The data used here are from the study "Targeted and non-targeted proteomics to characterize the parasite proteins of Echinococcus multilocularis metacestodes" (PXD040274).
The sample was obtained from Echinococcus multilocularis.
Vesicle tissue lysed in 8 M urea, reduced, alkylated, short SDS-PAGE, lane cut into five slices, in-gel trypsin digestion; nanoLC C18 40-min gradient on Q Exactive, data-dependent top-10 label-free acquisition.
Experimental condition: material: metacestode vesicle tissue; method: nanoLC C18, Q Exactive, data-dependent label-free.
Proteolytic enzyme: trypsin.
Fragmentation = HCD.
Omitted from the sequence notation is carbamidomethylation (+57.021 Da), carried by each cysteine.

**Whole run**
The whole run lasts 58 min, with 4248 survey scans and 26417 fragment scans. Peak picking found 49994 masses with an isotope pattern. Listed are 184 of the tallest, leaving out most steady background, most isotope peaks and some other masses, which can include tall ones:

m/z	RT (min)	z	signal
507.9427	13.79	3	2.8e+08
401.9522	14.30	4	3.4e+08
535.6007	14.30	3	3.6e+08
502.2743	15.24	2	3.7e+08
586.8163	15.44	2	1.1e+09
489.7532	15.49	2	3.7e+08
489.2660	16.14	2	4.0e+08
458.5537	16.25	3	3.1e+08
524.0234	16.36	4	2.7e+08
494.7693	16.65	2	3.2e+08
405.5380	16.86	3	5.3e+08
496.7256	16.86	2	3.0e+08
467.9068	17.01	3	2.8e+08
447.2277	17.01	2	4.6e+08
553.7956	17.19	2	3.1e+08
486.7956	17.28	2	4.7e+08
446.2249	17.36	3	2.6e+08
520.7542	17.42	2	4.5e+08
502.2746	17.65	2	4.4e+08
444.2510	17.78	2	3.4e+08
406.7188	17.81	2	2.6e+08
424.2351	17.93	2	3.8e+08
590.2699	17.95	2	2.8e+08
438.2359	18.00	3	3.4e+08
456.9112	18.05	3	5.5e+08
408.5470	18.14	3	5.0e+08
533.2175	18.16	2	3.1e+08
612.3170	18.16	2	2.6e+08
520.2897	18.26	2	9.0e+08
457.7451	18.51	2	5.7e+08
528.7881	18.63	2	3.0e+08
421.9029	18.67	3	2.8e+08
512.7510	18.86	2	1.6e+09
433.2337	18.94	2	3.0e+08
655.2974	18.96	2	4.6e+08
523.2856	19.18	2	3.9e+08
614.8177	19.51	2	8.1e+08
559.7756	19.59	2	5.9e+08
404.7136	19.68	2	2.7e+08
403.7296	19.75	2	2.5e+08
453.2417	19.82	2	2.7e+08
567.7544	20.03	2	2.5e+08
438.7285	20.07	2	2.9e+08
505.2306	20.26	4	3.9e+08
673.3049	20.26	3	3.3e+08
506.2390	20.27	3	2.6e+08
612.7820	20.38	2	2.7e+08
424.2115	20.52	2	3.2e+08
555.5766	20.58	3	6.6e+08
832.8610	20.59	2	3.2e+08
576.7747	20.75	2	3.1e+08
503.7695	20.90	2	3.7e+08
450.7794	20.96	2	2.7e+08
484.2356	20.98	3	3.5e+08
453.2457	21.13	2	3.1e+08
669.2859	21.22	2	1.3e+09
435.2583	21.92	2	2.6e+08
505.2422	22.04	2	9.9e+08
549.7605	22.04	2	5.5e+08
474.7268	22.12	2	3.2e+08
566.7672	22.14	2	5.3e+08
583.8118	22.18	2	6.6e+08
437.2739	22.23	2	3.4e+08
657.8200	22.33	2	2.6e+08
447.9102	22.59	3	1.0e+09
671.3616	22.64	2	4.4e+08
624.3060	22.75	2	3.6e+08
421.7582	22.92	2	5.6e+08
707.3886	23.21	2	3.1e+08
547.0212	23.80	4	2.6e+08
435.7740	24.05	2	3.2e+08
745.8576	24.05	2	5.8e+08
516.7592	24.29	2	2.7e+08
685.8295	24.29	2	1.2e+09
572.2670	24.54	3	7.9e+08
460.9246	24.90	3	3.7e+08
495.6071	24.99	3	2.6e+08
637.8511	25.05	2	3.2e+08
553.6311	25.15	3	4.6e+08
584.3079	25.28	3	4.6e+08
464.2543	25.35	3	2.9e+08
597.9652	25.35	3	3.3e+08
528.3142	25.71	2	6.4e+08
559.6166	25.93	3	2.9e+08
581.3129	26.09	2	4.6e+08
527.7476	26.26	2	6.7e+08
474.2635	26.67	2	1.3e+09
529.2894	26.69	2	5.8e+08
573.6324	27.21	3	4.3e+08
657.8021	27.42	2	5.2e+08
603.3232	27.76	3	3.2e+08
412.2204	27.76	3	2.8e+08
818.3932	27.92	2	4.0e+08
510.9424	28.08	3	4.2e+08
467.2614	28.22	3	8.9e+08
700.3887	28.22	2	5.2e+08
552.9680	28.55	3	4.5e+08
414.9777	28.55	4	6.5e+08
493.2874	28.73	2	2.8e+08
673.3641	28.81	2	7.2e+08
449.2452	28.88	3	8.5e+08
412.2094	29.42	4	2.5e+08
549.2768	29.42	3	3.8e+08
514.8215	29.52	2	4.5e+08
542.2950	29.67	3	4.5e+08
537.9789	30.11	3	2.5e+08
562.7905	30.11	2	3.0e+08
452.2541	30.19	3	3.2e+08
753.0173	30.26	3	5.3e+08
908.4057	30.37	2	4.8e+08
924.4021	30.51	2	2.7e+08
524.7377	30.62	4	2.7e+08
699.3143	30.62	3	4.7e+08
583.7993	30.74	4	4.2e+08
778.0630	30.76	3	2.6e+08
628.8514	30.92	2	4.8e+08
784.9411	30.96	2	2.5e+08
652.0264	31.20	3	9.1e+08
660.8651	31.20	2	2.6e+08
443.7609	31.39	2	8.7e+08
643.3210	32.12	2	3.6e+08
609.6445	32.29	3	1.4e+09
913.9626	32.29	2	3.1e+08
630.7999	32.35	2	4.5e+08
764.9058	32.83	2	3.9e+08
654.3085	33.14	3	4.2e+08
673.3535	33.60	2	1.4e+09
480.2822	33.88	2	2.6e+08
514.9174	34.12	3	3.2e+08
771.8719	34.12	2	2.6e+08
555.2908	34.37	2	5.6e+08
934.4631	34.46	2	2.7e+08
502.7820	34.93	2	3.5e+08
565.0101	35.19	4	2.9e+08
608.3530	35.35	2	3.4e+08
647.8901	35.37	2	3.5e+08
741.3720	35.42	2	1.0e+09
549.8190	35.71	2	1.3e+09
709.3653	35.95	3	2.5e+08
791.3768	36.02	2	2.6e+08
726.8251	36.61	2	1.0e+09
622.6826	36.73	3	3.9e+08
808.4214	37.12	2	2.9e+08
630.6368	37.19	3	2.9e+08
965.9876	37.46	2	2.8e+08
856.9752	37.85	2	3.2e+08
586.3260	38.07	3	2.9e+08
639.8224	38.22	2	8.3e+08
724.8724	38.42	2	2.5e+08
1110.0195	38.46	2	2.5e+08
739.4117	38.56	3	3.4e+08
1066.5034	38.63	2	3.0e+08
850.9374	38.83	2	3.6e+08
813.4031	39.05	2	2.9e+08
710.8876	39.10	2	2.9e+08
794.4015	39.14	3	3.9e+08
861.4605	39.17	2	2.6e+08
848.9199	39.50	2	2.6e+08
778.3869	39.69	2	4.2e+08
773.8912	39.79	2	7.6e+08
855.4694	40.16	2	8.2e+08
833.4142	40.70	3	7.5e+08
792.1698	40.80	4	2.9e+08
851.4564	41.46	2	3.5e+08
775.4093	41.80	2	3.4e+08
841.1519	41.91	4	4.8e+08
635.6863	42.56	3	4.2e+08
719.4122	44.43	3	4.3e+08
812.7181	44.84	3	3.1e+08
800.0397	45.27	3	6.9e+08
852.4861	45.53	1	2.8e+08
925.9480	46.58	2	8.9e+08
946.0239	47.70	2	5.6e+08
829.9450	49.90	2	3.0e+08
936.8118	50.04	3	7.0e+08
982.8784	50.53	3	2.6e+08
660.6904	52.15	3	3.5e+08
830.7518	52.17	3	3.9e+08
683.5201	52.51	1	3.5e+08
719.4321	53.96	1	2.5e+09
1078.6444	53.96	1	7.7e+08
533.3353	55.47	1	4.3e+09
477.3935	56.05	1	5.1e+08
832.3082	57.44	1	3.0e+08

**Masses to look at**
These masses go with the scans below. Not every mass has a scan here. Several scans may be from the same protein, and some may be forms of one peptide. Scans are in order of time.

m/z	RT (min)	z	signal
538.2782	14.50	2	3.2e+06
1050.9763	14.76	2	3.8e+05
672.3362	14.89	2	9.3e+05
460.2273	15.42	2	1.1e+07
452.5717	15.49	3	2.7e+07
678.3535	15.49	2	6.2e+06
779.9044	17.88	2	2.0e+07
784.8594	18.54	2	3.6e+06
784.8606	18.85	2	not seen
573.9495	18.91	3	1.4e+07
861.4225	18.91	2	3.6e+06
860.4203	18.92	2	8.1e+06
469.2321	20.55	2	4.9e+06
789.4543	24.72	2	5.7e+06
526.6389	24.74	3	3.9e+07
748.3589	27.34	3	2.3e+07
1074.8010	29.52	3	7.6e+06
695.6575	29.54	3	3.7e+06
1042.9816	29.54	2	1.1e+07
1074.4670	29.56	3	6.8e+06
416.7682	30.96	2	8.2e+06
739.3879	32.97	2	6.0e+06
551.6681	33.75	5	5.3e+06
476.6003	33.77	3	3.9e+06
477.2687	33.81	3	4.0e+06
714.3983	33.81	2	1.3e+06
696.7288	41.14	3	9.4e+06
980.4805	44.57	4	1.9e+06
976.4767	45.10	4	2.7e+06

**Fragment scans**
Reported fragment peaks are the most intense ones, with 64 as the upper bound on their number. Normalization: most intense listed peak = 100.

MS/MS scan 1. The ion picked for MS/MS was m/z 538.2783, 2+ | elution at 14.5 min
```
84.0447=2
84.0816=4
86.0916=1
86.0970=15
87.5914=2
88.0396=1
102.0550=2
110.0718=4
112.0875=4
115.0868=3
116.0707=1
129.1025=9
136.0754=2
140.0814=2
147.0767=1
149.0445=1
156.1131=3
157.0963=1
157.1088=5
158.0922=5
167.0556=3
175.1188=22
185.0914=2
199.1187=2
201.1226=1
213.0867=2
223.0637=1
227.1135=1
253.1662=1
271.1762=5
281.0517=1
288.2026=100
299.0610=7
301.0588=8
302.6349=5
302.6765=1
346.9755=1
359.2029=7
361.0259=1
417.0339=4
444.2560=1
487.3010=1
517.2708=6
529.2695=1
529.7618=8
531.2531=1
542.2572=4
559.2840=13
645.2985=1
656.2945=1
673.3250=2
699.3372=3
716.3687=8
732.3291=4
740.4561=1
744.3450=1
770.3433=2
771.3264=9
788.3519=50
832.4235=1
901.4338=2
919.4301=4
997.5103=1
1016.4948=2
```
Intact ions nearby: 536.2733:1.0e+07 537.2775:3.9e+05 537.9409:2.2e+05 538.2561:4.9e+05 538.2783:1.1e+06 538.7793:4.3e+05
Sequence: RSVTDNDIR - 99%
From: vesicle-fusing ATPase (EmuJ_000471600, A0A068XZ47)
Labelled peaks: imm. L/I 86.0970, imm. D 88.0396, imm. R-NH3 112.0875, y1-H2O 157.1088, y1-NH3 158.0922, y1 175.1188, internal-VT 201.1226, b2-NH3 227.1135, y2-NH3 271.1762, y2 288.2026, b4 444.2560, y4 517.2708, prec-H2O 2+ 529.2695, prec-NH3 2+ 529.7618, b5-NH3 542.2572, b5 559.2840, b6-NH3 656.2945, b6 673.3250, b7-H2O 770.3433, b7-NH3 771.3264, b7 788.3519, y7 832.4235, b8 901.4338

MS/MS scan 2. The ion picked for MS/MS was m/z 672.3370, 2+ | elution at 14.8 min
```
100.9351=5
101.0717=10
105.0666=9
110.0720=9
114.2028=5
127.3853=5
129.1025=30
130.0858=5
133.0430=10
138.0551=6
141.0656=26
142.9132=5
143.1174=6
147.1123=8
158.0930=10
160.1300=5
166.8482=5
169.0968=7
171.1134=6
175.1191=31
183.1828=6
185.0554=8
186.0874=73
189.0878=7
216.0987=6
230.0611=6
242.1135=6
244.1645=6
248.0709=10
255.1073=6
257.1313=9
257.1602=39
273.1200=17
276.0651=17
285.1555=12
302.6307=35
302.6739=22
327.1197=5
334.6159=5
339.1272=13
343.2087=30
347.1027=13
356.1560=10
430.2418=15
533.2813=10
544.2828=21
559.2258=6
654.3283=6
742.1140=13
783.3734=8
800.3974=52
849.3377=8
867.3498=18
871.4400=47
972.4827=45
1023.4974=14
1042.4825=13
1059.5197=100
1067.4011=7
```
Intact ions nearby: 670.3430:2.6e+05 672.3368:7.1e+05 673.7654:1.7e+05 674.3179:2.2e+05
Sequence: GGAVSTAQQNSPAR - 99%
From: Far upstream fuse binding protein (A0A068Y9H3)
Labelled peaks: imm. Q 101.0717, internal-AV-CO 143.1174, a3 158.0930, internal-PA 169.0968, internal-AV 171.1134, y1 175.1191, b3 186.0874, internal-ST 189.0878, a4 257.1602, b4 285.1555, y3 343.2087, y4 430.2418, b8-H2O 654.3283, b9 800.3974, y8 871.4400, y9 972.4827, y10-NH3 1042.4825, y10 1059.5197

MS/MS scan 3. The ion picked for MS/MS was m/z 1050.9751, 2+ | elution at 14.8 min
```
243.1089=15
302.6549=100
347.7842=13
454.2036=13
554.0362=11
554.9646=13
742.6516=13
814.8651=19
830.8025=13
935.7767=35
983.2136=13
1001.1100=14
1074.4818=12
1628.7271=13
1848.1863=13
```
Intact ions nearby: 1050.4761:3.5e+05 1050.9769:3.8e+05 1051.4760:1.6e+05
Sequence: QNNPSAM(+15.99)EAESDPVPEITR - 60%; anything else - 40%
From: vesicle-fusing ATPase (EmuJ_000471600, A0A068XZ47), if the peptide is right
Labelled peaks: b2 243.1089, b4 454.2036

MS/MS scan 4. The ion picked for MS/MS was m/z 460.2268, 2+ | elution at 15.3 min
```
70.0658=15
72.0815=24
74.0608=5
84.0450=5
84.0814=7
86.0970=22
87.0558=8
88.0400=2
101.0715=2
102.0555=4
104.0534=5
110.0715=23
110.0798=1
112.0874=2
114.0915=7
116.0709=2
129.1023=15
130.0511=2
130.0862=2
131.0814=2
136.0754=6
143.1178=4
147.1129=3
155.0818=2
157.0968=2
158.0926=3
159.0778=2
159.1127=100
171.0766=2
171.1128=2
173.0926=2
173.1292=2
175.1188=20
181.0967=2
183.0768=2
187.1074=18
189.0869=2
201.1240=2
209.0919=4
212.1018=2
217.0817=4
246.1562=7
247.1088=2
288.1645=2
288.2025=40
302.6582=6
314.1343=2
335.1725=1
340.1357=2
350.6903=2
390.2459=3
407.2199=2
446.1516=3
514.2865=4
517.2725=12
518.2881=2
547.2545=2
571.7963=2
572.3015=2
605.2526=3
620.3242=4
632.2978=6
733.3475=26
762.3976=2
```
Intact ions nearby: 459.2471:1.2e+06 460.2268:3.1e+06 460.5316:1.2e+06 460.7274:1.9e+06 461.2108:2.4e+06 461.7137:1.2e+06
Against scan 1, the neutral mass is about 156.10 Da lighter. Shared peaks include that scan's y1, y2 and y4.
Sequence: SVTDNDIR - 99%
From: vesicle-fusing ATPase (EmuJ_000471600, A0A068XZ47)
Labelled peaks: imm. V 72.0815, imm. T 74.0608, imm. L/I 86.0970, imm. N 87.0558, imm. D 88.0400, imm. R-NH3 112.0874, y1-NH3 158.0926, a2 159.1127, internal-VT-CO 173.1292, y1 175.1188, b2 187.1074, internal-TD-CO 189.0869, internal-VT 201.1240, internal-TD 217.0817, y2 288.2025, internal-TDND 446.1516, y4 517.2725, y5 632.2978, y6 733.3475

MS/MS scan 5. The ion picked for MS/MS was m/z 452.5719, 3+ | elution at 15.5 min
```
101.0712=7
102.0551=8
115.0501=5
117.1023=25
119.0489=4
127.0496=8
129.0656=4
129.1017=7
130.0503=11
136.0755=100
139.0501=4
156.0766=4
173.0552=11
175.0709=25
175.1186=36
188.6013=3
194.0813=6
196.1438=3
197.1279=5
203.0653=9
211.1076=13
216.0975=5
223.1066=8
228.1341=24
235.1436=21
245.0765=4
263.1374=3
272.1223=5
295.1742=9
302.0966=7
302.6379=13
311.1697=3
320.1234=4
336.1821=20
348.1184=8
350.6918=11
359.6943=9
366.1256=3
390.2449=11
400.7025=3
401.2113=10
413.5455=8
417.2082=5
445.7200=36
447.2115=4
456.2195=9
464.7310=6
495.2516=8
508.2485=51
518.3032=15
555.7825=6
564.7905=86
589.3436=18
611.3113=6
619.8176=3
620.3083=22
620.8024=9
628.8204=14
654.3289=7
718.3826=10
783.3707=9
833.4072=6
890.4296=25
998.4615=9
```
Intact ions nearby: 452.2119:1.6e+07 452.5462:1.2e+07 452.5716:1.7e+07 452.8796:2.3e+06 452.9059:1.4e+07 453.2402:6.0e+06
Sequence: VQISQEGGRPER - 99%
From: Far upstream fuse binding protein (A0A068Y9H3)
Labelled peaks: imm. Q 101.0712, imm. E 102.0551, y1 175.1186, b2-NH3 211.1076, b2 228.1341, y6 2+ 336.1821, y7 2+ 400.7025, y3 401.2113, y8-NH3 2+ 456.2195, y8 2+ 464.7310, y9 2+ 508.2485, y10-H2O 2+ 555.7825, y10 2+ 564.7905, y11-H2O 2+ 619.8176, y11-NH3 2+ 620.3083, y11 2+ 628.8204, y6-NH3 654.3289, y7-NH3 783.3707, y9-NH3 998.4615

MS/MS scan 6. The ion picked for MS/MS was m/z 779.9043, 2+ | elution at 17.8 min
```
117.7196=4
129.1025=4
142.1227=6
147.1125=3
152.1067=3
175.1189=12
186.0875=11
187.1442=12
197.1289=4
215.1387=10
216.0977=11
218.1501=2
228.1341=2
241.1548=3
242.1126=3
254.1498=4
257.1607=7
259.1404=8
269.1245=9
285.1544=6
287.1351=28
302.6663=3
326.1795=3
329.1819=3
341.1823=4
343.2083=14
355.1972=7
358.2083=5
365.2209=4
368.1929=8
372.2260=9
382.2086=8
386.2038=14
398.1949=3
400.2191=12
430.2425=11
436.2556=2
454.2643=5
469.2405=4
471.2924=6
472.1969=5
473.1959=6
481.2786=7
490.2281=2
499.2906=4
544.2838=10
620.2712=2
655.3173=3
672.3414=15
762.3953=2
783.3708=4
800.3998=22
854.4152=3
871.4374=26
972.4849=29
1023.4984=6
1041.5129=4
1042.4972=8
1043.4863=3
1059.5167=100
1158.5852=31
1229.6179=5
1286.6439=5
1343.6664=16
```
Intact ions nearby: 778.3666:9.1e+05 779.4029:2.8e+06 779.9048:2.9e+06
Sequence: LTGGAVSTAQQNSPAR with an M+1 precursor - 99%
From: Far upstream fuse binding protein (A0A068Y9H3)
Labelled peaks: y1 175.1189, internal-GGA 186.0875, a2 187.1442, b2-H2O 197.1289, b2 215.1387, internal-TGG 216.0977, internal-GAV 228.1341, b3-H2O 254.1498, internal-GGAV 285.1544, internal-TGGA 287.1351, y3-NH3 326.1795, b4 329.1819, y3 343.2083, a5 372.2260, b5-H2O 382.2086, b5 400.2191, y4 430.2425, a6 471.2924, b6-H2O 481.2786, b6 499.2906, y5 544.2838, y6-NH3 655.3173, y6 672.3414, y7-NH3 783.3708, y7 800.3998, y8-NH3 854.4152, y8 871.4374, y9 972.4849, y10-H2O 1041.5129, y10-NH3 1042.4972, y10 1059.5167, y11 1158.5852, y12 1229.6179, y13 1286.6439, y14 1343.6664

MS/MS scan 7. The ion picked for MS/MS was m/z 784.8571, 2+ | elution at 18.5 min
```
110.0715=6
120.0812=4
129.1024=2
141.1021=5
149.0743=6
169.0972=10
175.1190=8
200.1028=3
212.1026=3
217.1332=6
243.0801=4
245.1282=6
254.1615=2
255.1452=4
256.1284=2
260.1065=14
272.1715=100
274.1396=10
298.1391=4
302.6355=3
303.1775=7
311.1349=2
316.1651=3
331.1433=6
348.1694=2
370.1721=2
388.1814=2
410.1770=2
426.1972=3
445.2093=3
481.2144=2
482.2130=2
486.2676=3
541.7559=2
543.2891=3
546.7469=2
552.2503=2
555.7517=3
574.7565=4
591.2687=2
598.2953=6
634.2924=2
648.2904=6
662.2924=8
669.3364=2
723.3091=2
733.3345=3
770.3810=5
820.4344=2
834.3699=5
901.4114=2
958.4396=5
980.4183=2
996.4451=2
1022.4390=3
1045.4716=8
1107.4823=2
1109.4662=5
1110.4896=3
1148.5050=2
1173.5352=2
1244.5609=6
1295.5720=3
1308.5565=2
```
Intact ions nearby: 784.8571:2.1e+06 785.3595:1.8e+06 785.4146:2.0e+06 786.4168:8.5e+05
Sequence: FPAEQGNAASHANPAS - 90%
From: vesicle-fusing ATPase (EmuJ_000471600, A0A068XZ47)
Labelled peaks: imm. H 110.0715, imm. F 120.0812, a2 217.1332, b2 245.1282, y3-H2O 256.1284, y3 274.1396, b3 316.1651, y4-H2O 370.1721, y4 388.1814, b4 445.2093, b11-H2O 2+ 546.7469, b11 2+ 555.7517, b12 2+ 591.2687, b13 2+ 648.2904, y11 996.4451, y12-NH3 1107.4823, b11 1110.4896, b13 1295.5720

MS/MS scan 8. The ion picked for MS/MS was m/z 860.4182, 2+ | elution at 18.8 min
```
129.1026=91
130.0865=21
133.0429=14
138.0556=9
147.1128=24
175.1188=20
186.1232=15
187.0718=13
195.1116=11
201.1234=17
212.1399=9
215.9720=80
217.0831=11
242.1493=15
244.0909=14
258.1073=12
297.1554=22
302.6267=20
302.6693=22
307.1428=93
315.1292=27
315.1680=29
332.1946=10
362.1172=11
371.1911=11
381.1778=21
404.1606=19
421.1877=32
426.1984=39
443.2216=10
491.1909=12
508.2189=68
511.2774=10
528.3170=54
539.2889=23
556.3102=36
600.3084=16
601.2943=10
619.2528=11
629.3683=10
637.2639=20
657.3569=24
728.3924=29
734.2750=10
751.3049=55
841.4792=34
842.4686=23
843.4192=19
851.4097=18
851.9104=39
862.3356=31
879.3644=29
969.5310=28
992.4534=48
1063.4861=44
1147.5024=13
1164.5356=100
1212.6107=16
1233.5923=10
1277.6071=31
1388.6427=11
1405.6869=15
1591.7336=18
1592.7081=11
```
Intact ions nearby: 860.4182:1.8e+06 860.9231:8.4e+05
Sequence: KGEQITALQNESNCK - 99%
From: Far upstream fuse binding protein (A0A068Y9H3)
Labelled peaks: y1-H2O 129.1026, y1-NH3 130.0865, imm. C(cam) 133.0429, y1 147.1128, b2 186.1232, internal-GE 187.0718, internal-ES 217.0831, internal-QI 242.1493, internal-NE 244.0909, internal-EQ 258.1073, b3-H2O 297.1554, y2 307.1428, internal-GEQ 315.1292, b3 315.1680, internal-EQI 371.1911, y3-NH3 404.1606, y3 421.1877, b4-NH3 426.1984, b4 443.2216, y4-NH3 491.1909, y4 508.2189, a5 528.3170, b5-NH3 539.2889, b5 556.3102, y5-H2O 619.2528, y5 637.2639, b6 657.3569, b7 728.3924, y6-NH3 734.2750, y6 751.3049, b8 841.4792, prec-H2O 2+ 851.4097, prec-NH3 2+ 851.9104, y7-NH3 862.3356, y7 879.3644, b9 969.5310, y8 992.4534, y9 1063.4861, y10-NH3 1147.5024, y10 1164.5356, b11 1212.6107, y11 1277.6071, y12-NH3 1388.6427, y12 1405.6869, y14 1591.7336

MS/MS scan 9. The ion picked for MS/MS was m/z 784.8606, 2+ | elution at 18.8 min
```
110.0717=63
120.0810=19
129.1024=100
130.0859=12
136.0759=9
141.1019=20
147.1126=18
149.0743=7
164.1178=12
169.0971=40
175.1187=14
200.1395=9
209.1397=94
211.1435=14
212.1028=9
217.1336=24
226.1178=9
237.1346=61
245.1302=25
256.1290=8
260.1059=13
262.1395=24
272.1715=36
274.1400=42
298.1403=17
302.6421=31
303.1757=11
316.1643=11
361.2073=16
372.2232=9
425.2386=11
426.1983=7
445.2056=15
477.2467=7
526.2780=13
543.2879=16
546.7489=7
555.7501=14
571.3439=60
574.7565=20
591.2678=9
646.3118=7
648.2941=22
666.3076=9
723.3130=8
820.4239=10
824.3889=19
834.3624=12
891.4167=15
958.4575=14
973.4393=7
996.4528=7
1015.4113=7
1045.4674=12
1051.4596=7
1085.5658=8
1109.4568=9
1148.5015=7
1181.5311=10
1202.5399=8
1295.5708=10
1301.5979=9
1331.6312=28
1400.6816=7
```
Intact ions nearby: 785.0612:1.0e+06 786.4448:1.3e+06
Same precursor as scan 7 and at about the same time. Shared peaks include scan 7's b3, b4, b11 2+, b12 2+, b13, b13 2+, y3 and y11.
Sequence: FPAEQGNAASHANPAS - 99%
From: vesicle-fusing ATPase (EmuJ_000471600, A0A068XZ47)
Labelled peaks: imm. H 110.0717, imm. F 120.0810, a2 217.1336, b2 245.1302, y3-H2O 256.1290, y3 274.1400, internal-PAE 298.1403, b3 316.1643, internal-PAEQ 426.1983, b4 445.2056, b11-H2O 2+ 546.7489, b11 2+ 555.7501, b12 2+ 591.2678, b13 2+ 648.2941, b10 973.4393, y11 996.4528, b12 1181.5311, b13 1295.5708

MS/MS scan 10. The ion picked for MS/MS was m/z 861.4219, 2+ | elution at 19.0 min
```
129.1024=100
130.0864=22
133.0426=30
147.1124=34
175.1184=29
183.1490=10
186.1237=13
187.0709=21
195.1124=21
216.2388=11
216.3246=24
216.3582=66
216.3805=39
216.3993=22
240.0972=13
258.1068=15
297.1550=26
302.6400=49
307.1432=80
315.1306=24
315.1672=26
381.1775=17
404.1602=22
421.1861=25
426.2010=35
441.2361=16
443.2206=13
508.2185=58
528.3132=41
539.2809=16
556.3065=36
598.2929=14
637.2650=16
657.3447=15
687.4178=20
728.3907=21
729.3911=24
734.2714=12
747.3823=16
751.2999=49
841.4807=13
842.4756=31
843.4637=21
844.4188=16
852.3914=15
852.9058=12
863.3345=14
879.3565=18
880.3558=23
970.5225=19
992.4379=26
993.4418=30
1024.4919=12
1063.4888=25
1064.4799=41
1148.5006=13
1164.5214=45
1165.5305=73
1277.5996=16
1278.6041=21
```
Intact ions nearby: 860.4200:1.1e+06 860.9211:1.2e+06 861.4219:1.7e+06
Sequence: KGEQITALQNESNCK with an M+2 precursor - 99%
From: Far upstream fuse binding protein (A0A068Y9H3)
Labelled peaks: y1-H2O 129.1024, y1-NH3 130.0864, imm. C(cam) 133.0426, y1 147.1124, b2 186.1237, internal-GE 187.0709, internal-EQ-H2O 240.0972, internal-EQ 258.1068, b3-H2O 297.1550, y2 307.1432, internal-GEQ 315.1306, b3 315.1672, y3-NH3 404.1602, y3 421.1861, b4-NH3 426.2010, b4 443.2206, y4 508.2185, a5 528.3132, b5-NH3 539.2809, b5 556.3065, b11-NH3 2+ 598.2929, y5 637.2650, b6 657.3447, b7 728.3907, b7 13C 729.3911, y6-NH3 734.2714, y6 751.2999, b8 841.4807, y7 879.3565, y7 13C 880.3558, y8 992.4379, y8 13C 993.4418, y9 1063.4888, y10 1164.5214, y10 13C 1165.5305, y11 1277.5996, y11 13C 1278.6041

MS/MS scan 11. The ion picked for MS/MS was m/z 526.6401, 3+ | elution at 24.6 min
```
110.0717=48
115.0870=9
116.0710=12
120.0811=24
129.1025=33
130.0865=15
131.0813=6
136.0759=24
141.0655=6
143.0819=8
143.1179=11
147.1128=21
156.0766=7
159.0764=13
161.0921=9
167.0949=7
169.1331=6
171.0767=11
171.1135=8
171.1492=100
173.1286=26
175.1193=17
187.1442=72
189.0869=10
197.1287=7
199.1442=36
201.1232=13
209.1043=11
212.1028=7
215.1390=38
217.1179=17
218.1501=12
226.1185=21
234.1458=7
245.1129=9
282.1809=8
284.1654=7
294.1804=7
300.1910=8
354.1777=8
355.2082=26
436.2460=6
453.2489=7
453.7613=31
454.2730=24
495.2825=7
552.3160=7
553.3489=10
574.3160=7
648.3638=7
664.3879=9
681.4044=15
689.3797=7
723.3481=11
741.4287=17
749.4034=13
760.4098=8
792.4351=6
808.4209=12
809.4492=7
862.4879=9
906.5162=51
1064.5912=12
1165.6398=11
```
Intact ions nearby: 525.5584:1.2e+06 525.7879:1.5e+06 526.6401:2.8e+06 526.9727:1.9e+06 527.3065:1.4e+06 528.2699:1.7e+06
Sequence: VVTLTGTPQQVVHAK - 99%
From: Far upstream fuse binding protein (A0A068Y9H3)
Labelled peaks: imm. H 110.0717, y1-H2O 129.1025, y1-NH3 130.0865, internal-TG-CO 131.0813, internal-TG-H2O 141.0655, y1 147.1128, internal-TG 159.0764, a2 171.1492, internal-TL-CO 187.1442, internal-TL-H2O 197.1287, b2 199.1442, y2-NH3 201.1232, internal-HA 209.1043, internal-TL 215.1390, y2 218.1501, internal-PQ 226.1185, b3-H2O 282.1809, b3 300.1910, internal-PQQ 354.1777, y3 355.2082, internal-PQQV 453.2489, y8 2+ 453.7613, y4 454.2730, y9-H2O 2+ 495.2825, internal-PQQVV 552.3160, y5 553.3489, y11-H2O 2+ 574.3160, y6 681.4044, y7-NH3 792.4351, y8 906.5162, y10 1064.5912, y11 1165.6398

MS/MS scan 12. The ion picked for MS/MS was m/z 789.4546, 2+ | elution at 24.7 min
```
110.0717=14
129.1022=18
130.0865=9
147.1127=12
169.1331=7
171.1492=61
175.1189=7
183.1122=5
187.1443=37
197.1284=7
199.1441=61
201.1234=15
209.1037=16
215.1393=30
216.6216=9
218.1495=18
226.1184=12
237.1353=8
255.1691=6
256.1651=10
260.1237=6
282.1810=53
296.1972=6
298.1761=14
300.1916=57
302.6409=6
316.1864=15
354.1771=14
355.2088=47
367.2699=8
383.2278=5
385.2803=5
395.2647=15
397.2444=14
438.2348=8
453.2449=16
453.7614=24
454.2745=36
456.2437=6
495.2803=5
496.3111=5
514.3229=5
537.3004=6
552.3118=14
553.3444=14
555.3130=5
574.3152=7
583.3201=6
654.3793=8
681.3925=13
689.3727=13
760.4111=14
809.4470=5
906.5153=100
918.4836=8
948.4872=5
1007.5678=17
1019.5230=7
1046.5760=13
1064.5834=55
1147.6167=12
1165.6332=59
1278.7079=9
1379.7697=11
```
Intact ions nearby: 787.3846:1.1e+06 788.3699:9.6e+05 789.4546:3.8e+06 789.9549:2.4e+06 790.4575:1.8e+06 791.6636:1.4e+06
Same neutral mass as scan 11, in a different charge state and at about the same time. The peaks in common include scan 11's y2, y3, y4, y5, y8, y8 2+, y10 and y11.
Sequence: VVTLTGTPQQVVHAK - 99%
From: Far upstream fuse binding protein (A0A068Y9H3)
Labelled peaks: imm. H 110.0717, y1-H2O 129.1022, y1-NH3 130.0865, y1 147.1127, a2 171.1492, internal-TL-CO 187.1443, internal-TL-H2O 197.1284, b2 199.1441, y2-NH3 201.1234, internal-HA 209.1037, internal-TL 215.1393, y2 218.1495, internal-PQ 226.1184, internal-VH 237.1353, internal-TGT 260.1237, b3-H2O 282.1810, internal-TLT-H2O 298.1761, b3 300.1916, internal-TLT 316.1864, internal-PQQ 354.1771, y3 355.2088, b4-H2O 395.2647, internal-PQQV 453.2449, y8 2+ 453.7614, y4 454.2745, y9-H2O 2+ 495.2803, b5-H2O 496.3111, b5 514.3229, internal-PQQVV 552.3118, y5 553.3444, y11-H2O 2+ 574.3152, y11 2+ 583.3201, b7-H2O 654.3793, internal-PQQVVH 689.3727, y8 906.5153, y9 1007.5678, y10-H2O 1046.5760, y10 1064.5834, y11-H2O 1147.6167, y11 1165.6332, y12 1278.7079, y13 1379.7697

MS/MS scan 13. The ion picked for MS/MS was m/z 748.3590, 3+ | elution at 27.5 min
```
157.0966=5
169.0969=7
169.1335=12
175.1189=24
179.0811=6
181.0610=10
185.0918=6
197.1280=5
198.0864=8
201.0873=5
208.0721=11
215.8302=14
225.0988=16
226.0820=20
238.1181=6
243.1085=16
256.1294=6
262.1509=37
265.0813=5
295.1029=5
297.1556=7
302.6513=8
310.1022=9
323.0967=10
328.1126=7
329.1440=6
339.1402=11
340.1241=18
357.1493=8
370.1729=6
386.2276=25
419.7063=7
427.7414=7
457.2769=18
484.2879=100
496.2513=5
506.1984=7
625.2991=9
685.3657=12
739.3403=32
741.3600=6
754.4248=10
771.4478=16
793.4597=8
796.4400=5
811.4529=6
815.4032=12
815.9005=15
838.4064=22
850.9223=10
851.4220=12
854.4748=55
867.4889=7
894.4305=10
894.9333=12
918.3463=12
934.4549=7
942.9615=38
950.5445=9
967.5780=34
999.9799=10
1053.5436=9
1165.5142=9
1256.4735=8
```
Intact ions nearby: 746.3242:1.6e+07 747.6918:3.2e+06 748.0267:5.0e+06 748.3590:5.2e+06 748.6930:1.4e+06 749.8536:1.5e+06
Sequence: QNNPSAMEAESDPVPEITRR with an M+2 precursor - 90%
From: vesicle-fusing ATPase (EmuJ_000471600, A0A068XZ47)
Labelled peaks: internal-PS-CO 157.0966, internal-PV-CO 169.1335, y1 175.1189, internal-PS 185.0918, internal-PV 197.1280, internal-EA 201.0873, b2-H2O 225.0988, b2-NH3 226.0820, internal-PSA-H2O 238.1181, b2 243.1085, internal-PSA 256.1294, b3-H2O 339.1402, b3-NH3 340.1241, b3 357.1493, internal-NPSA 370.1729, y6 2+ 386.2276, y8 2+ 484.2879, y12 2+ 685.3657, y13-NH3 2+ 741.3600, y6-NH3 754.4248, y6 771.4478, y14 2+ 815.4032, y14 2+ 13C 815.9005, y15 2+ 850.9223, y15 2+ 13C 851.4220, y16 2+ 894.4305, y16 2+ 13C 894.9333, y17-NH3 2+ 934.4549, y17 2+ 942.9615, y8-NH3 950.5445, y8 967.5780, y18 2+ 999.9799, b12-H2O 1256.4735

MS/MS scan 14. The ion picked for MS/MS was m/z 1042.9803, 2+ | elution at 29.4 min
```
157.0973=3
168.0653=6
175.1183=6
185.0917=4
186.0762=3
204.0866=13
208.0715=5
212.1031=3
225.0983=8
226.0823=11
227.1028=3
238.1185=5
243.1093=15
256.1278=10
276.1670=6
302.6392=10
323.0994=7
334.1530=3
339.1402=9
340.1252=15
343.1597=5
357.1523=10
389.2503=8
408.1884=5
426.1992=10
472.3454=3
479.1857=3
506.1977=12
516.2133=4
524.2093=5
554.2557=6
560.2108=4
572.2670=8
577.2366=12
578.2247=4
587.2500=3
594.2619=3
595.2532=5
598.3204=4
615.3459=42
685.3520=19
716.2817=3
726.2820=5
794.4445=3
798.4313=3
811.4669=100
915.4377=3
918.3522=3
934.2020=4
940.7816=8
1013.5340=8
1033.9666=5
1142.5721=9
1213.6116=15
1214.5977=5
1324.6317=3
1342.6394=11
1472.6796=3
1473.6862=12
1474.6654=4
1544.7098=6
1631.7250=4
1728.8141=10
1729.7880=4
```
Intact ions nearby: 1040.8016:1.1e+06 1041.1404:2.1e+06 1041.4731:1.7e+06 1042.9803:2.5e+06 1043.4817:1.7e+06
Sequence: QNNPSAMEAESDPVPEITR - 99%
From: vesicle-fusing ATPase (EmuJ_000471600, A0A068XZ47)
Labelled peaks: internal-PS-CO 157.0973, y1 175.1183, internal-PS 185.0917, internal-NP 212.1031, b2-H2O 225.0983, b2-NH3 226.0823, internal-PE 227.1028, internal-PSA-H2O 238.1185, b2 243.1093, internal-PSA 256.1278, y2 276.1670, b3-H2O 339.1402, b3-NH3 340.1252, b3 357.1523, y3 389.2503, internal-PSAME 516.2133, b5-NH3 524.2093, internal-PSAMEA 587.2500, b6-H2O 594.2619, b6-NH3 595.2532, y5-NH3 598.3204, y5 615.3459, b7-NH3 726.2820, y7-NH3 794.4445, y7 811.4669, y9 1013.5340, prec-H2O 2+ 1033.9666, y10 1142.5721, y11 1213.6116, y12-H2O 1324.6317, y12 1342.6394, y13 1473.6862, y14 1544.7098, y16 1728.8141

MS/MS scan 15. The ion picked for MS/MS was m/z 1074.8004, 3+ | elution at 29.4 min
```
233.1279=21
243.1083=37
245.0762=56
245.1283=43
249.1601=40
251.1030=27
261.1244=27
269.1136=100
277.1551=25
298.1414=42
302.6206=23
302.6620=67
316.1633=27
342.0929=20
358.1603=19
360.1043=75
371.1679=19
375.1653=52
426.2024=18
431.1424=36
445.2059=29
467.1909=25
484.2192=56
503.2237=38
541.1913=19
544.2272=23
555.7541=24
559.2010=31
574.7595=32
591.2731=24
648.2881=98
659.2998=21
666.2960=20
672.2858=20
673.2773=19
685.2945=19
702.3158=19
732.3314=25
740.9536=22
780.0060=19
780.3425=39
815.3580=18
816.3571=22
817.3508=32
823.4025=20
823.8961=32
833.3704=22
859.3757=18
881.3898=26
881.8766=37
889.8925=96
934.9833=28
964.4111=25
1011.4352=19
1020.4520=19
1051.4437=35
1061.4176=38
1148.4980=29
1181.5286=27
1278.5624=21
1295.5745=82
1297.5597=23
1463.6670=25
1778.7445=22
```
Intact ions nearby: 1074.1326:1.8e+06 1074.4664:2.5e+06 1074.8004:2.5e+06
Sequence: FPAEQGNAASHANPASNNPYNQGAADEDLYS with an M+2 precursor - 85%; anything else - 15%
From: vesicle-fusing ATPase (EmuJ_000471600, A0A068XZ47)
Labelled peaks: internal-GNA 243.1083, b2 245.1283, y2-H2O 251.1030, y2 269.1136, internal-PAE 298.1414, b3 316.1633, internal-DED-H2O 342.0929, internal-EDL 358.1603, internal-DED 360.1043, internal-QGNA 371.1679, internal-NPY 375.1653, internal-ADED 431.1424, b4 445.2059, internal-PYNQ 503.2237, b11 2+ 555.7541, b12 2+ 591.2731, b13 2+ 648.2881, b15 2+ 732.3314, b8 815.3580, b8 13C 816.3571, b18-NH3 2+ 881.3898, b18 2+ 889.8925, b20-NH3 2+ 1011.4352, b12 1181.5286, b13-NH3 1278.5624, b13 1295.5745, b15 1463.6670

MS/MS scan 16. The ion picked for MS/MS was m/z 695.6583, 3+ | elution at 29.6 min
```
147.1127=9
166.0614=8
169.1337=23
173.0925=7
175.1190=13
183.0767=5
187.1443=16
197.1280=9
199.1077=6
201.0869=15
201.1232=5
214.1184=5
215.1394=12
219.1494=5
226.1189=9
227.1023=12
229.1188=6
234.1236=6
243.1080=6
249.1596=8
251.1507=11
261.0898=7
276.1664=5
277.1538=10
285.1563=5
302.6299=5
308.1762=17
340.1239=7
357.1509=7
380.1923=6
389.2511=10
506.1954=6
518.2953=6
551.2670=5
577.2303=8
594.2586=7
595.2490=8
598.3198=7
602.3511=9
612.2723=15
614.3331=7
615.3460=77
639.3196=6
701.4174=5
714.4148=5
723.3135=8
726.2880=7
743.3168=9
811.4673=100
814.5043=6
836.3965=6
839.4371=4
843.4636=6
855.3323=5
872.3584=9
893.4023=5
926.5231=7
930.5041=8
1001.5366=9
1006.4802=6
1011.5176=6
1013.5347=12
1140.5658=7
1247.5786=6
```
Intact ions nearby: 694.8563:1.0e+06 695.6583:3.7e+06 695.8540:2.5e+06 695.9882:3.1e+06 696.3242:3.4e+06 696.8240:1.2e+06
Same neutral mass as scan 14, at another charge and at about the same time. Recurring here: scan 14's b2, b3, y1, y2, y3, y5, y7 and y9.
Sequence: QNNPSAMEAESDPVPEITR - 99%
From: vesicle-fusing ATPase (EmuJ_000471600, A0A068XZ47)
Labelled peaks: internal-PV-CO 169.1337, internal-EA-CO 173.0925, y1 175.1190, internal-EA-H2O 183.0767, internal-IT-CO 187.1443, internal-PV 197.1280, internal-PE-CO 199.1077, internal-EA 201.0869, internal-IT 215.1394, internal-PE 227.1023, b2 243.1080, internal-ME 261.0898, y2 276.1664, y5 2+ 308.1762, b3-NH3 340.1239, b3 357.1509, y3 389.2511, y4 518.2953, b6-H2O 594.2586, b6-NH3 595.2490, y5-NH3 598.3198, b6 612.2723, y5 615.3460, y6 714.4148, b7-NH3 726.2880, b7 743.3168, y7 811.4673, b8-NH3 855.3323, b8 872.3584, y9 1013.5347

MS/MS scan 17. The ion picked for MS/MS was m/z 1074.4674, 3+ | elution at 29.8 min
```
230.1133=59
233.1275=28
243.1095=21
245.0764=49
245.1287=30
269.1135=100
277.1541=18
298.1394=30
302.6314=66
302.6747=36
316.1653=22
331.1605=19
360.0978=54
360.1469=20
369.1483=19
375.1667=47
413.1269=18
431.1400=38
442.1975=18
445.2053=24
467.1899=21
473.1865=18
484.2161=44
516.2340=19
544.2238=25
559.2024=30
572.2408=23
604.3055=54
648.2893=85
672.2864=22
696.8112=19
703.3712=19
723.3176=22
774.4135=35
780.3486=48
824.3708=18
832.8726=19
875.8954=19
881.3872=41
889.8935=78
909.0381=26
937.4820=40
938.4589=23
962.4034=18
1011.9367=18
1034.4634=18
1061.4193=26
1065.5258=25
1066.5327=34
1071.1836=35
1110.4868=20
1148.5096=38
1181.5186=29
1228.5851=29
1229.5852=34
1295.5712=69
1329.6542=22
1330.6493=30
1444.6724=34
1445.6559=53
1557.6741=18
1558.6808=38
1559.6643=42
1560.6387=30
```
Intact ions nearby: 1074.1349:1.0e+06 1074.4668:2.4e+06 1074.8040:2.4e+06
Sequence: FPAEQGNAASHANPASNNPYNQGAADEDLYS with an M+1 precursor - 85%; anything else - 15%
From: vesicle-fusing ATPase (EmuJ_000471600, A0A068XZ47)
Labelled peaks: internal-AAS 230.1133, internal-GNA 243.1095, b2 245.1287, y2 269.1135, internal-PAE 298.1394, b3 316.1653, internal-NPY 375.1667, internal-ADED 431.1400, b4 445.2053, internal-DEDL 473.1865, internal-PASNN 484.2161, b13 2+ 648.2893, b14 2+ 696.8112, b15-H2O 2+ 723.3176, b17-NH3 2+ 824.3708, b17 2+ 832.8726, b18-NH3 2+ 881.3872, b18 2+ 889.8935, b11 1110.4868, b12 1181.5186, b13 1295.5712, b15-H2O 1445.6559

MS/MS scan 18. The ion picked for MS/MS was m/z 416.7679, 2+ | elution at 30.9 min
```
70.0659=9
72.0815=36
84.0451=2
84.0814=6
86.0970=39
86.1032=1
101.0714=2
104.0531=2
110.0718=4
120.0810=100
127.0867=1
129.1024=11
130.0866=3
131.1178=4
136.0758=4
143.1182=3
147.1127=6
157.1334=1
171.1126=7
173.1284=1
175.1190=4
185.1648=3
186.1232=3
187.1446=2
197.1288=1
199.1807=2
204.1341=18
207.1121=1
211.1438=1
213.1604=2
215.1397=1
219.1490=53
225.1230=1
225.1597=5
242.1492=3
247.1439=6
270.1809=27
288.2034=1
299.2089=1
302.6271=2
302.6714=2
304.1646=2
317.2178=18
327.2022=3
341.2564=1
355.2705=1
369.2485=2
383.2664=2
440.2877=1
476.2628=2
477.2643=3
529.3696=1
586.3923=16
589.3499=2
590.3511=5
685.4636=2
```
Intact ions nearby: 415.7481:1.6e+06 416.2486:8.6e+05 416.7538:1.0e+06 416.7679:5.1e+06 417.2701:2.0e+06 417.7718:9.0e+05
Sequence: FVGLVIGK - 99%
From: Far upstream fuse binding protein (A0A068Y9H3)
Labelled peaks: imm. V 72.0815, imm. K-NH3 84.0814, imm. L/I 86.0970, imm. F 120.0810, y1-H2O 129.1024, y1-NH3 130.0866, internal-GL-CO 143.1182, y1 147.1127, internal-GL 171.1126, internal-LV-CO 185.1648, y2-H2O 186.1232, y2 204.1341, internal-LV 213.1604, a2 219.1490, b2 247.1439, internal-VGL 270.1809, y3-H2O 299.2089, b3 304.1646, y3 317.2178, internal-VGLV 369.2485, internal-GLVI 383.2664, y5 529.3696, y6 586.3923, y7 685.4636

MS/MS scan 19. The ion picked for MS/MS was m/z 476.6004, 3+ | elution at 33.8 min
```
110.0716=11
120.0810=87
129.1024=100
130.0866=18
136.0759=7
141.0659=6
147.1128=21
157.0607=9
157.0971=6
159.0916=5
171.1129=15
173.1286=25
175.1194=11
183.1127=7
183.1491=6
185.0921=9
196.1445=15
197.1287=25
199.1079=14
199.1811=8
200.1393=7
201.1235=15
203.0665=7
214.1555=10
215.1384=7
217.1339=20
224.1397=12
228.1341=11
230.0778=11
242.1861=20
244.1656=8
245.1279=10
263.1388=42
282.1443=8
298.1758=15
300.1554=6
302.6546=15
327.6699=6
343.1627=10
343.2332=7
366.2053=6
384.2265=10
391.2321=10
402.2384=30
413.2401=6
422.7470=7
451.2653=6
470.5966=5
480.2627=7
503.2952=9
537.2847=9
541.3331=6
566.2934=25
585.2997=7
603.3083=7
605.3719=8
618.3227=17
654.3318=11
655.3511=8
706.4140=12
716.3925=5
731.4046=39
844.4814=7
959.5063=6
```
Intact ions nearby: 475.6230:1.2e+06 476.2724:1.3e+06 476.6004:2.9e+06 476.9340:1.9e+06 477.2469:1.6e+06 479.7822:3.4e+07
Sequence: QLLNDIIDRAEK - 99%
From: Far upstream fuse binding protein (A0A068Y9H3)
Labelled peaks: y1-H2O 129.1024, y1-NH3 130.0866, y1 147.1128, a2 214.1555, b2-H2O 224.1397, internal-LND 343.1627, y6 2+ 366.2053, y7 2+ 422.7470, b4-H2O 451.2653, prec-H2O 3+ 470.5966, y8 2+ 480.2627, y4 503.2952, y9 2+ 537.2847, b5-H2O 566.2934, y5 618.3227, y6 731.4046, y7 844.4814, y8 959.5063

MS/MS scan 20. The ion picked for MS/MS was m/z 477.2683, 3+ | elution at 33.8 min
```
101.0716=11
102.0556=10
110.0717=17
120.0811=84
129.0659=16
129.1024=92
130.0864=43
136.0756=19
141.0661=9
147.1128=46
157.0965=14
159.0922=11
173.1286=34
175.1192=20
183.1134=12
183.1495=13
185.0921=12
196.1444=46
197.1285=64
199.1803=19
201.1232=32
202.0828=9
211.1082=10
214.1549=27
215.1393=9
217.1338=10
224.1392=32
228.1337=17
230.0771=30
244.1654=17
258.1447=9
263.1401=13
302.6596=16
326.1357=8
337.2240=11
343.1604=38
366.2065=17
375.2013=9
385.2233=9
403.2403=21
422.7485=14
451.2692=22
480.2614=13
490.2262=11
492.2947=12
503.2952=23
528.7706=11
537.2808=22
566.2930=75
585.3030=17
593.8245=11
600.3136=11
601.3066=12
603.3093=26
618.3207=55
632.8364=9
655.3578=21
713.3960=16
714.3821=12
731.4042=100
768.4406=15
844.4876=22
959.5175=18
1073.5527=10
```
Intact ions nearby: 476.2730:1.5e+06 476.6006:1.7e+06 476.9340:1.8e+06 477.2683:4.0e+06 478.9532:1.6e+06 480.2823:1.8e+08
Sequence: QLLNDIIDRAEK with an M+2 precursor - 99%
From: Far upstream fuse binding protein (A0A068Y9H3)
Labelled peaks: a1 101.0716, imm. E 102.0556, y1-H2O 129.1024, y1-NH3 130.0864, y1 147.1128, internal-ND-CO 202.0828, a2 214.1549, b2-H2O 224.1392, internal-LN 228.1337, internal-ND 230.0771, y2-H2O 258.1447, b3-H2O 337.2240, internal-LND 343.1604, y6 2+ 366.2065, y7 2+ 422.7485, b4-H2O 451.2692, y8 2+ 480.2614, y4 503.2952, y9-NH3 2+ 528.7706, y9 2+ 537.2808, b5-H2O 566.2930, y10 2+ 593.8245, y5-H2O 600.3136, y5 618.3207, b11-NH3 2+ 632.8364, y6-H2O 713.3960, y6-NH3 714.3821, y6 731.4042, y7 844.4876, y8 959.5175, y9 1073.5527

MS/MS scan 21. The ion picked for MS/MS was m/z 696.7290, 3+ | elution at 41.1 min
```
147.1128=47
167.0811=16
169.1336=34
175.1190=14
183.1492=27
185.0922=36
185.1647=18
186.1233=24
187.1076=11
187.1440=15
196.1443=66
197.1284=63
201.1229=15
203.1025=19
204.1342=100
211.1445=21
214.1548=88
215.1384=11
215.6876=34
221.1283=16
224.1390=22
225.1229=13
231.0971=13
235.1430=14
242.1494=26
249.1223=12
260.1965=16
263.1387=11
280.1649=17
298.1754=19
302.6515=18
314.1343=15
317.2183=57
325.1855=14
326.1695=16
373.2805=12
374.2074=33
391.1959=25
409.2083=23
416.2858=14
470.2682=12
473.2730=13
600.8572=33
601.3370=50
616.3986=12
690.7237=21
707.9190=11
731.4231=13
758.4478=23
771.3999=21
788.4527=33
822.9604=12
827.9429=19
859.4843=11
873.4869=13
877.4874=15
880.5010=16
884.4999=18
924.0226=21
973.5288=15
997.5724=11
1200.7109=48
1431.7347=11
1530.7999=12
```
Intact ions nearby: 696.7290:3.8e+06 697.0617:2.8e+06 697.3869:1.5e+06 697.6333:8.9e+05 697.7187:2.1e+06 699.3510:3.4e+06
Against scan 18, the neutral mass is about 1255.64 Da heavier. The peaks in common include that scan's y1, y2 and y3.
Sequence: QITTETTIPDRFVGLVIGK - 99%
From: Far upstream fuse binding protein (A0A068Y9H3)
Labelled peaks: y1 147.1128, internal-IP-CO 183.1492, internal-TT-H2O 185.0922, y2-H2O 186.1233, y2-NH3 187.1076, internal-IT-CO 187.1440, internal-IT-H2O 197.1284, internal-TT 203.1025, y2 204.1342, internal-IP 211.1445, a2 214.1548, internal-IT 215.1384, b2-H2O 224.1390, b2-NH3 225.1229, internal-TE 231.0971, b2 242.1494, y3 317.2183, b3-H2O 325.1855, b3-NH3 326.1695, y4 416.2858, y11 2+ 600.8572, prec-H2O 3+ 690.7237, y13 2+ 707.9190, y14 2+ 758.4478, b14-H2O 2+ 771.3999, y15 2+ 822.9604, b15-H2O 2+ 827.9429, y16 2+ 873.4869, y17 2+ 924.0226, y11 1200.7109

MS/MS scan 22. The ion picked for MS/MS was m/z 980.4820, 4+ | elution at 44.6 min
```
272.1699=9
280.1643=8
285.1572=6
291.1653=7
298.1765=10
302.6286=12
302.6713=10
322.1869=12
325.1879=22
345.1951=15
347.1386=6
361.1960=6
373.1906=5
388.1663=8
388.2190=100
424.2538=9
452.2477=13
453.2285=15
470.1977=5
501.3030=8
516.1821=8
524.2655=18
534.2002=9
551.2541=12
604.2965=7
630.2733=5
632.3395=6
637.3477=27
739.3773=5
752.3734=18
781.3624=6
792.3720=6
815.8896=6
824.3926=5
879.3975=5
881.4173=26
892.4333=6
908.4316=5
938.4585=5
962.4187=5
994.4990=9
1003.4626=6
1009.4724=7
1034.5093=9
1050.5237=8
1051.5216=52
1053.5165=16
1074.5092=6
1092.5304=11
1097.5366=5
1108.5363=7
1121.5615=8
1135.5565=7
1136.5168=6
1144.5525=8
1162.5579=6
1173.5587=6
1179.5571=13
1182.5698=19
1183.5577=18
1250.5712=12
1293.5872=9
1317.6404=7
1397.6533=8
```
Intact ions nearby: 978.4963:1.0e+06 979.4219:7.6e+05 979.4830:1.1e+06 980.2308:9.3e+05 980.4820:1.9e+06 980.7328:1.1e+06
Sequence: SGM(+15.99)GGQPSPLNYQHIATPTVYAPSGPISTVEMMIPGSK with an M+2 precursor - 90%
From: Far upstream fuse binding protein (A0A068Y9H3)
Labelled peaks: internal-SPL-H2O 280.1643, y3 291.1653, internal-SPL 298.1765, internal-HIA 322.1869, internal-PLN 325.1879, y7-H2O 2+ 373.1906, y4 388.2190, internal-PSGPI 452.2477, b6-CH4SO 470.1977, y5 501.3030, b6-H2O 516.1821, b6 534.2002, y6 632.3395, b15 2+ 792.3720, y8 892.4333, y10 1092.5304, b21 2+ 1108.5363, y11-NH3 1162.5579, y11 1179.5571, b23-H2O 2+ 1183.5577

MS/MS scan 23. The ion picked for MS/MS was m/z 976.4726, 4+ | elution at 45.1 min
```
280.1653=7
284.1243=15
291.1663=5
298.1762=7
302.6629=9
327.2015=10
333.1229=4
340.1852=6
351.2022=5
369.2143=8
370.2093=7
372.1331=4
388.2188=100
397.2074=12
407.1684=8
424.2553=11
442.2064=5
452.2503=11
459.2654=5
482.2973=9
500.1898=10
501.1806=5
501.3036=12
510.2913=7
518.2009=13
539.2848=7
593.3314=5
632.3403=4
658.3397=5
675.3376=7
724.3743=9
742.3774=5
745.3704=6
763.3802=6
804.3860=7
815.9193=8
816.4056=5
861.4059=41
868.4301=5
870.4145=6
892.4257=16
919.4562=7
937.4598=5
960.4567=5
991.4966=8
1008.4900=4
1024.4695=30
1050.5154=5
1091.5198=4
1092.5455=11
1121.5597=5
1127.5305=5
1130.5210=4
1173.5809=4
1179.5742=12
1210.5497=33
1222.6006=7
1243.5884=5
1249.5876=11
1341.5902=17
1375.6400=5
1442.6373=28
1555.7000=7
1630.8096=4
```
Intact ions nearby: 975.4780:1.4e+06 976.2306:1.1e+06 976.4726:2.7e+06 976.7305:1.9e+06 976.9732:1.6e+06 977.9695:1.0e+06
Sequence: SGMGGQPSPLN(+0.98)YQHIATPTVYAPSGPISTVEMMIPGSK with an M+1 precursor - 45%; SGMGGQPSPLNYQHIATPTVYAPSGPISTVEMMIPGSK with an M+2 precursor - 35%; SGMGGQPSPLNYQ(+0.98)HIATPTVYAPSGPISTVEMMIPGSK with an M+1 precursor - 10%
From: Far upstream fuse binding protein (A0A068Y9H3)
Labelled peaks under the best match: internal-SPL-H2O 280.1653, y3 291.1663, internal-SPL 298.1762, b4 333.1229, y4-H2O 370.2093, b5-H2O 372.1331, y4 388.2188, internal-PSGPI 452.2503, b6-H2O 500.1898, b6-NH3 501.1806, y5 501.3036, b6 518.2009, internal-PSGPIS 539.2848, y6 632.3403, y7-H2O 745.3704, y7 763.3802, y16 2+ 815.9193, y8 892.4257, y9 991.4966, y10 1092.5455, b22-H2O 2+ 1127.5305, y11 1179.5742, y16 1630.8096

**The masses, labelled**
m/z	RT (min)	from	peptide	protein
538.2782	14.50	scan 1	RSVTDNDIR	vesicle-fusing ATPase (A0A068XZ47)
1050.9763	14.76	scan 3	QNNPSAM(+15.99)EAESDPVPEITR (uncertain)	vesicle-fusing ATPase (A0A068XZ47), if the peptide is right
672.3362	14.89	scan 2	GGAVSTAQQNSPAR	Far upstream fuse binding protein (A0A068Y9H3)
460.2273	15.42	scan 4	SVTDNDIR	vesicle-fusing ATPase (A0A068XZ47)
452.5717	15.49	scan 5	VQISQEGGRPER	Far upstream fuse binding protein (A0A068Y9H3)
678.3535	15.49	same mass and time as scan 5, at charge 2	VQISQEGGRPER	Far upstream fuse binding protein (A0A068Y9H3)
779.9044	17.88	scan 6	LTGGAVSTAQQNSPAR with an M+1 precursor	Far upstream fuse binding protein (A0A068Y9H3)
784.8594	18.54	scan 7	FPAEQGNAASHANPAS	vesicle-fusing ATPase (A0A068XZ47)
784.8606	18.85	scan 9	FPAEQGNAASHANPAS	vesicle-fusing ATPase (A0A068XZ47)
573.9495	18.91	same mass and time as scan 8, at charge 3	KGEQITALQNESNCK	Far upstream fuse binding protein (A0A068Y9H3)
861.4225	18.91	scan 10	KGEQITALQNESNCK with an M+2 precursor	Far upstream fuse binding protein (A0A068Y9H3)
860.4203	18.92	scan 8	KGEQITALQNESNCK	Far upstream fuse binding protein (A0A068Y9H3)
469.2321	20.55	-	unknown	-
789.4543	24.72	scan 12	VVTLTGTPQQVVHAK	Far upstream fuse binding protein (A0A068Y9H3)
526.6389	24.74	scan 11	VVTLTGTPQQVVHAK	Far upstream fuse binding protein (A0A068Y9H3)
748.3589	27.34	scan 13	QNNPSAMEAESDPVPEITRR with an M+2 precursor	vesicle-fusing ATPase (A0A068XZ47)
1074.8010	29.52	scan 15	FPAEQGNAASHANPASNNPYNQGAADEDLYS with an M+2 precursor	vesicle-fusing ATPase (A0A068XZ47)
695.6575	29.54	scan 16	QNNPSAMEAESDPVPEITR	vesicle-fusing ATPase (A0A068XZ47)
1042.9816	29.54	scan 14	QNNPSAMEAESDPVPEITR	vesicle-fusing ATPase (A0A068XZ47)
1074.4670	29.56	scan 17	FPAEQGNAASHANPASNNPYNQGAADEDLYS with an M+1 precursor	vesicle-fusing ATPase (A0A068XZ47)
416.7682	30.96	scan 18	FVGLVIGK	Far upstream fuse binding protein (A0A068Y9H3)
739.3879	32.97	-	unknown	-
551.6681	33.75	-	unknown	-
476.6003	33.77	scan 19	QLLNDIIDRAEK	Far upstream fuse binding protein (A0A068Y9H3)
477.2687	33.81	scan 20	QLLNDIIDRAEK with an M+2 precursor	Far upstream fuse binding protein (A0A068Y9H3)
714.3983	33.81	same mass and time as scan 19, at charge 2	QLLNDIIDRAEK	Far upstream fuse binding protein (A0A068Y9H3)
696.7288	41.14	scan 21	QITTETTIPDRFVGLVIGK	Far upstream fuse binding protein (A0A068Y9H3)
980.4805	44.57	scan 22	SGM(+15.99)GGQPSPLNYQHIATPTVYAPSGPISTVEMMIPGSK with an M+2 precursor	Far upstream fuse binding protein (A0A068Y9H3)
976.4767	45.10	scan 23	SGMGGQPSPLN(+0.98)YQHIATPTVYAPSGPISTVEMMIPGSK with an M+1 precursor (uncertain)	Far upstream fuse binding protein (A0A068Y9H3)

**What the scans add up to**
- Scans 1, 4, 7, 9, 13, 14, 15, 16 and 17: 6 peptides of vesicle-fusing ATPase (EmuJ_000471600, A0A068XZ47). These scans cover residues 707-726, 737-745 and 766-796 of its 796 residues. Scan 3 may belong here too.
- Scans 2, 5, 6, 8, 10, 11, 12, 18, 19, 20, 21, 22 and 23: 9 peptides of Far upstream fuse binding protein (A0A068Y9H3). These scans cover residues 31-157 of its 519 residues.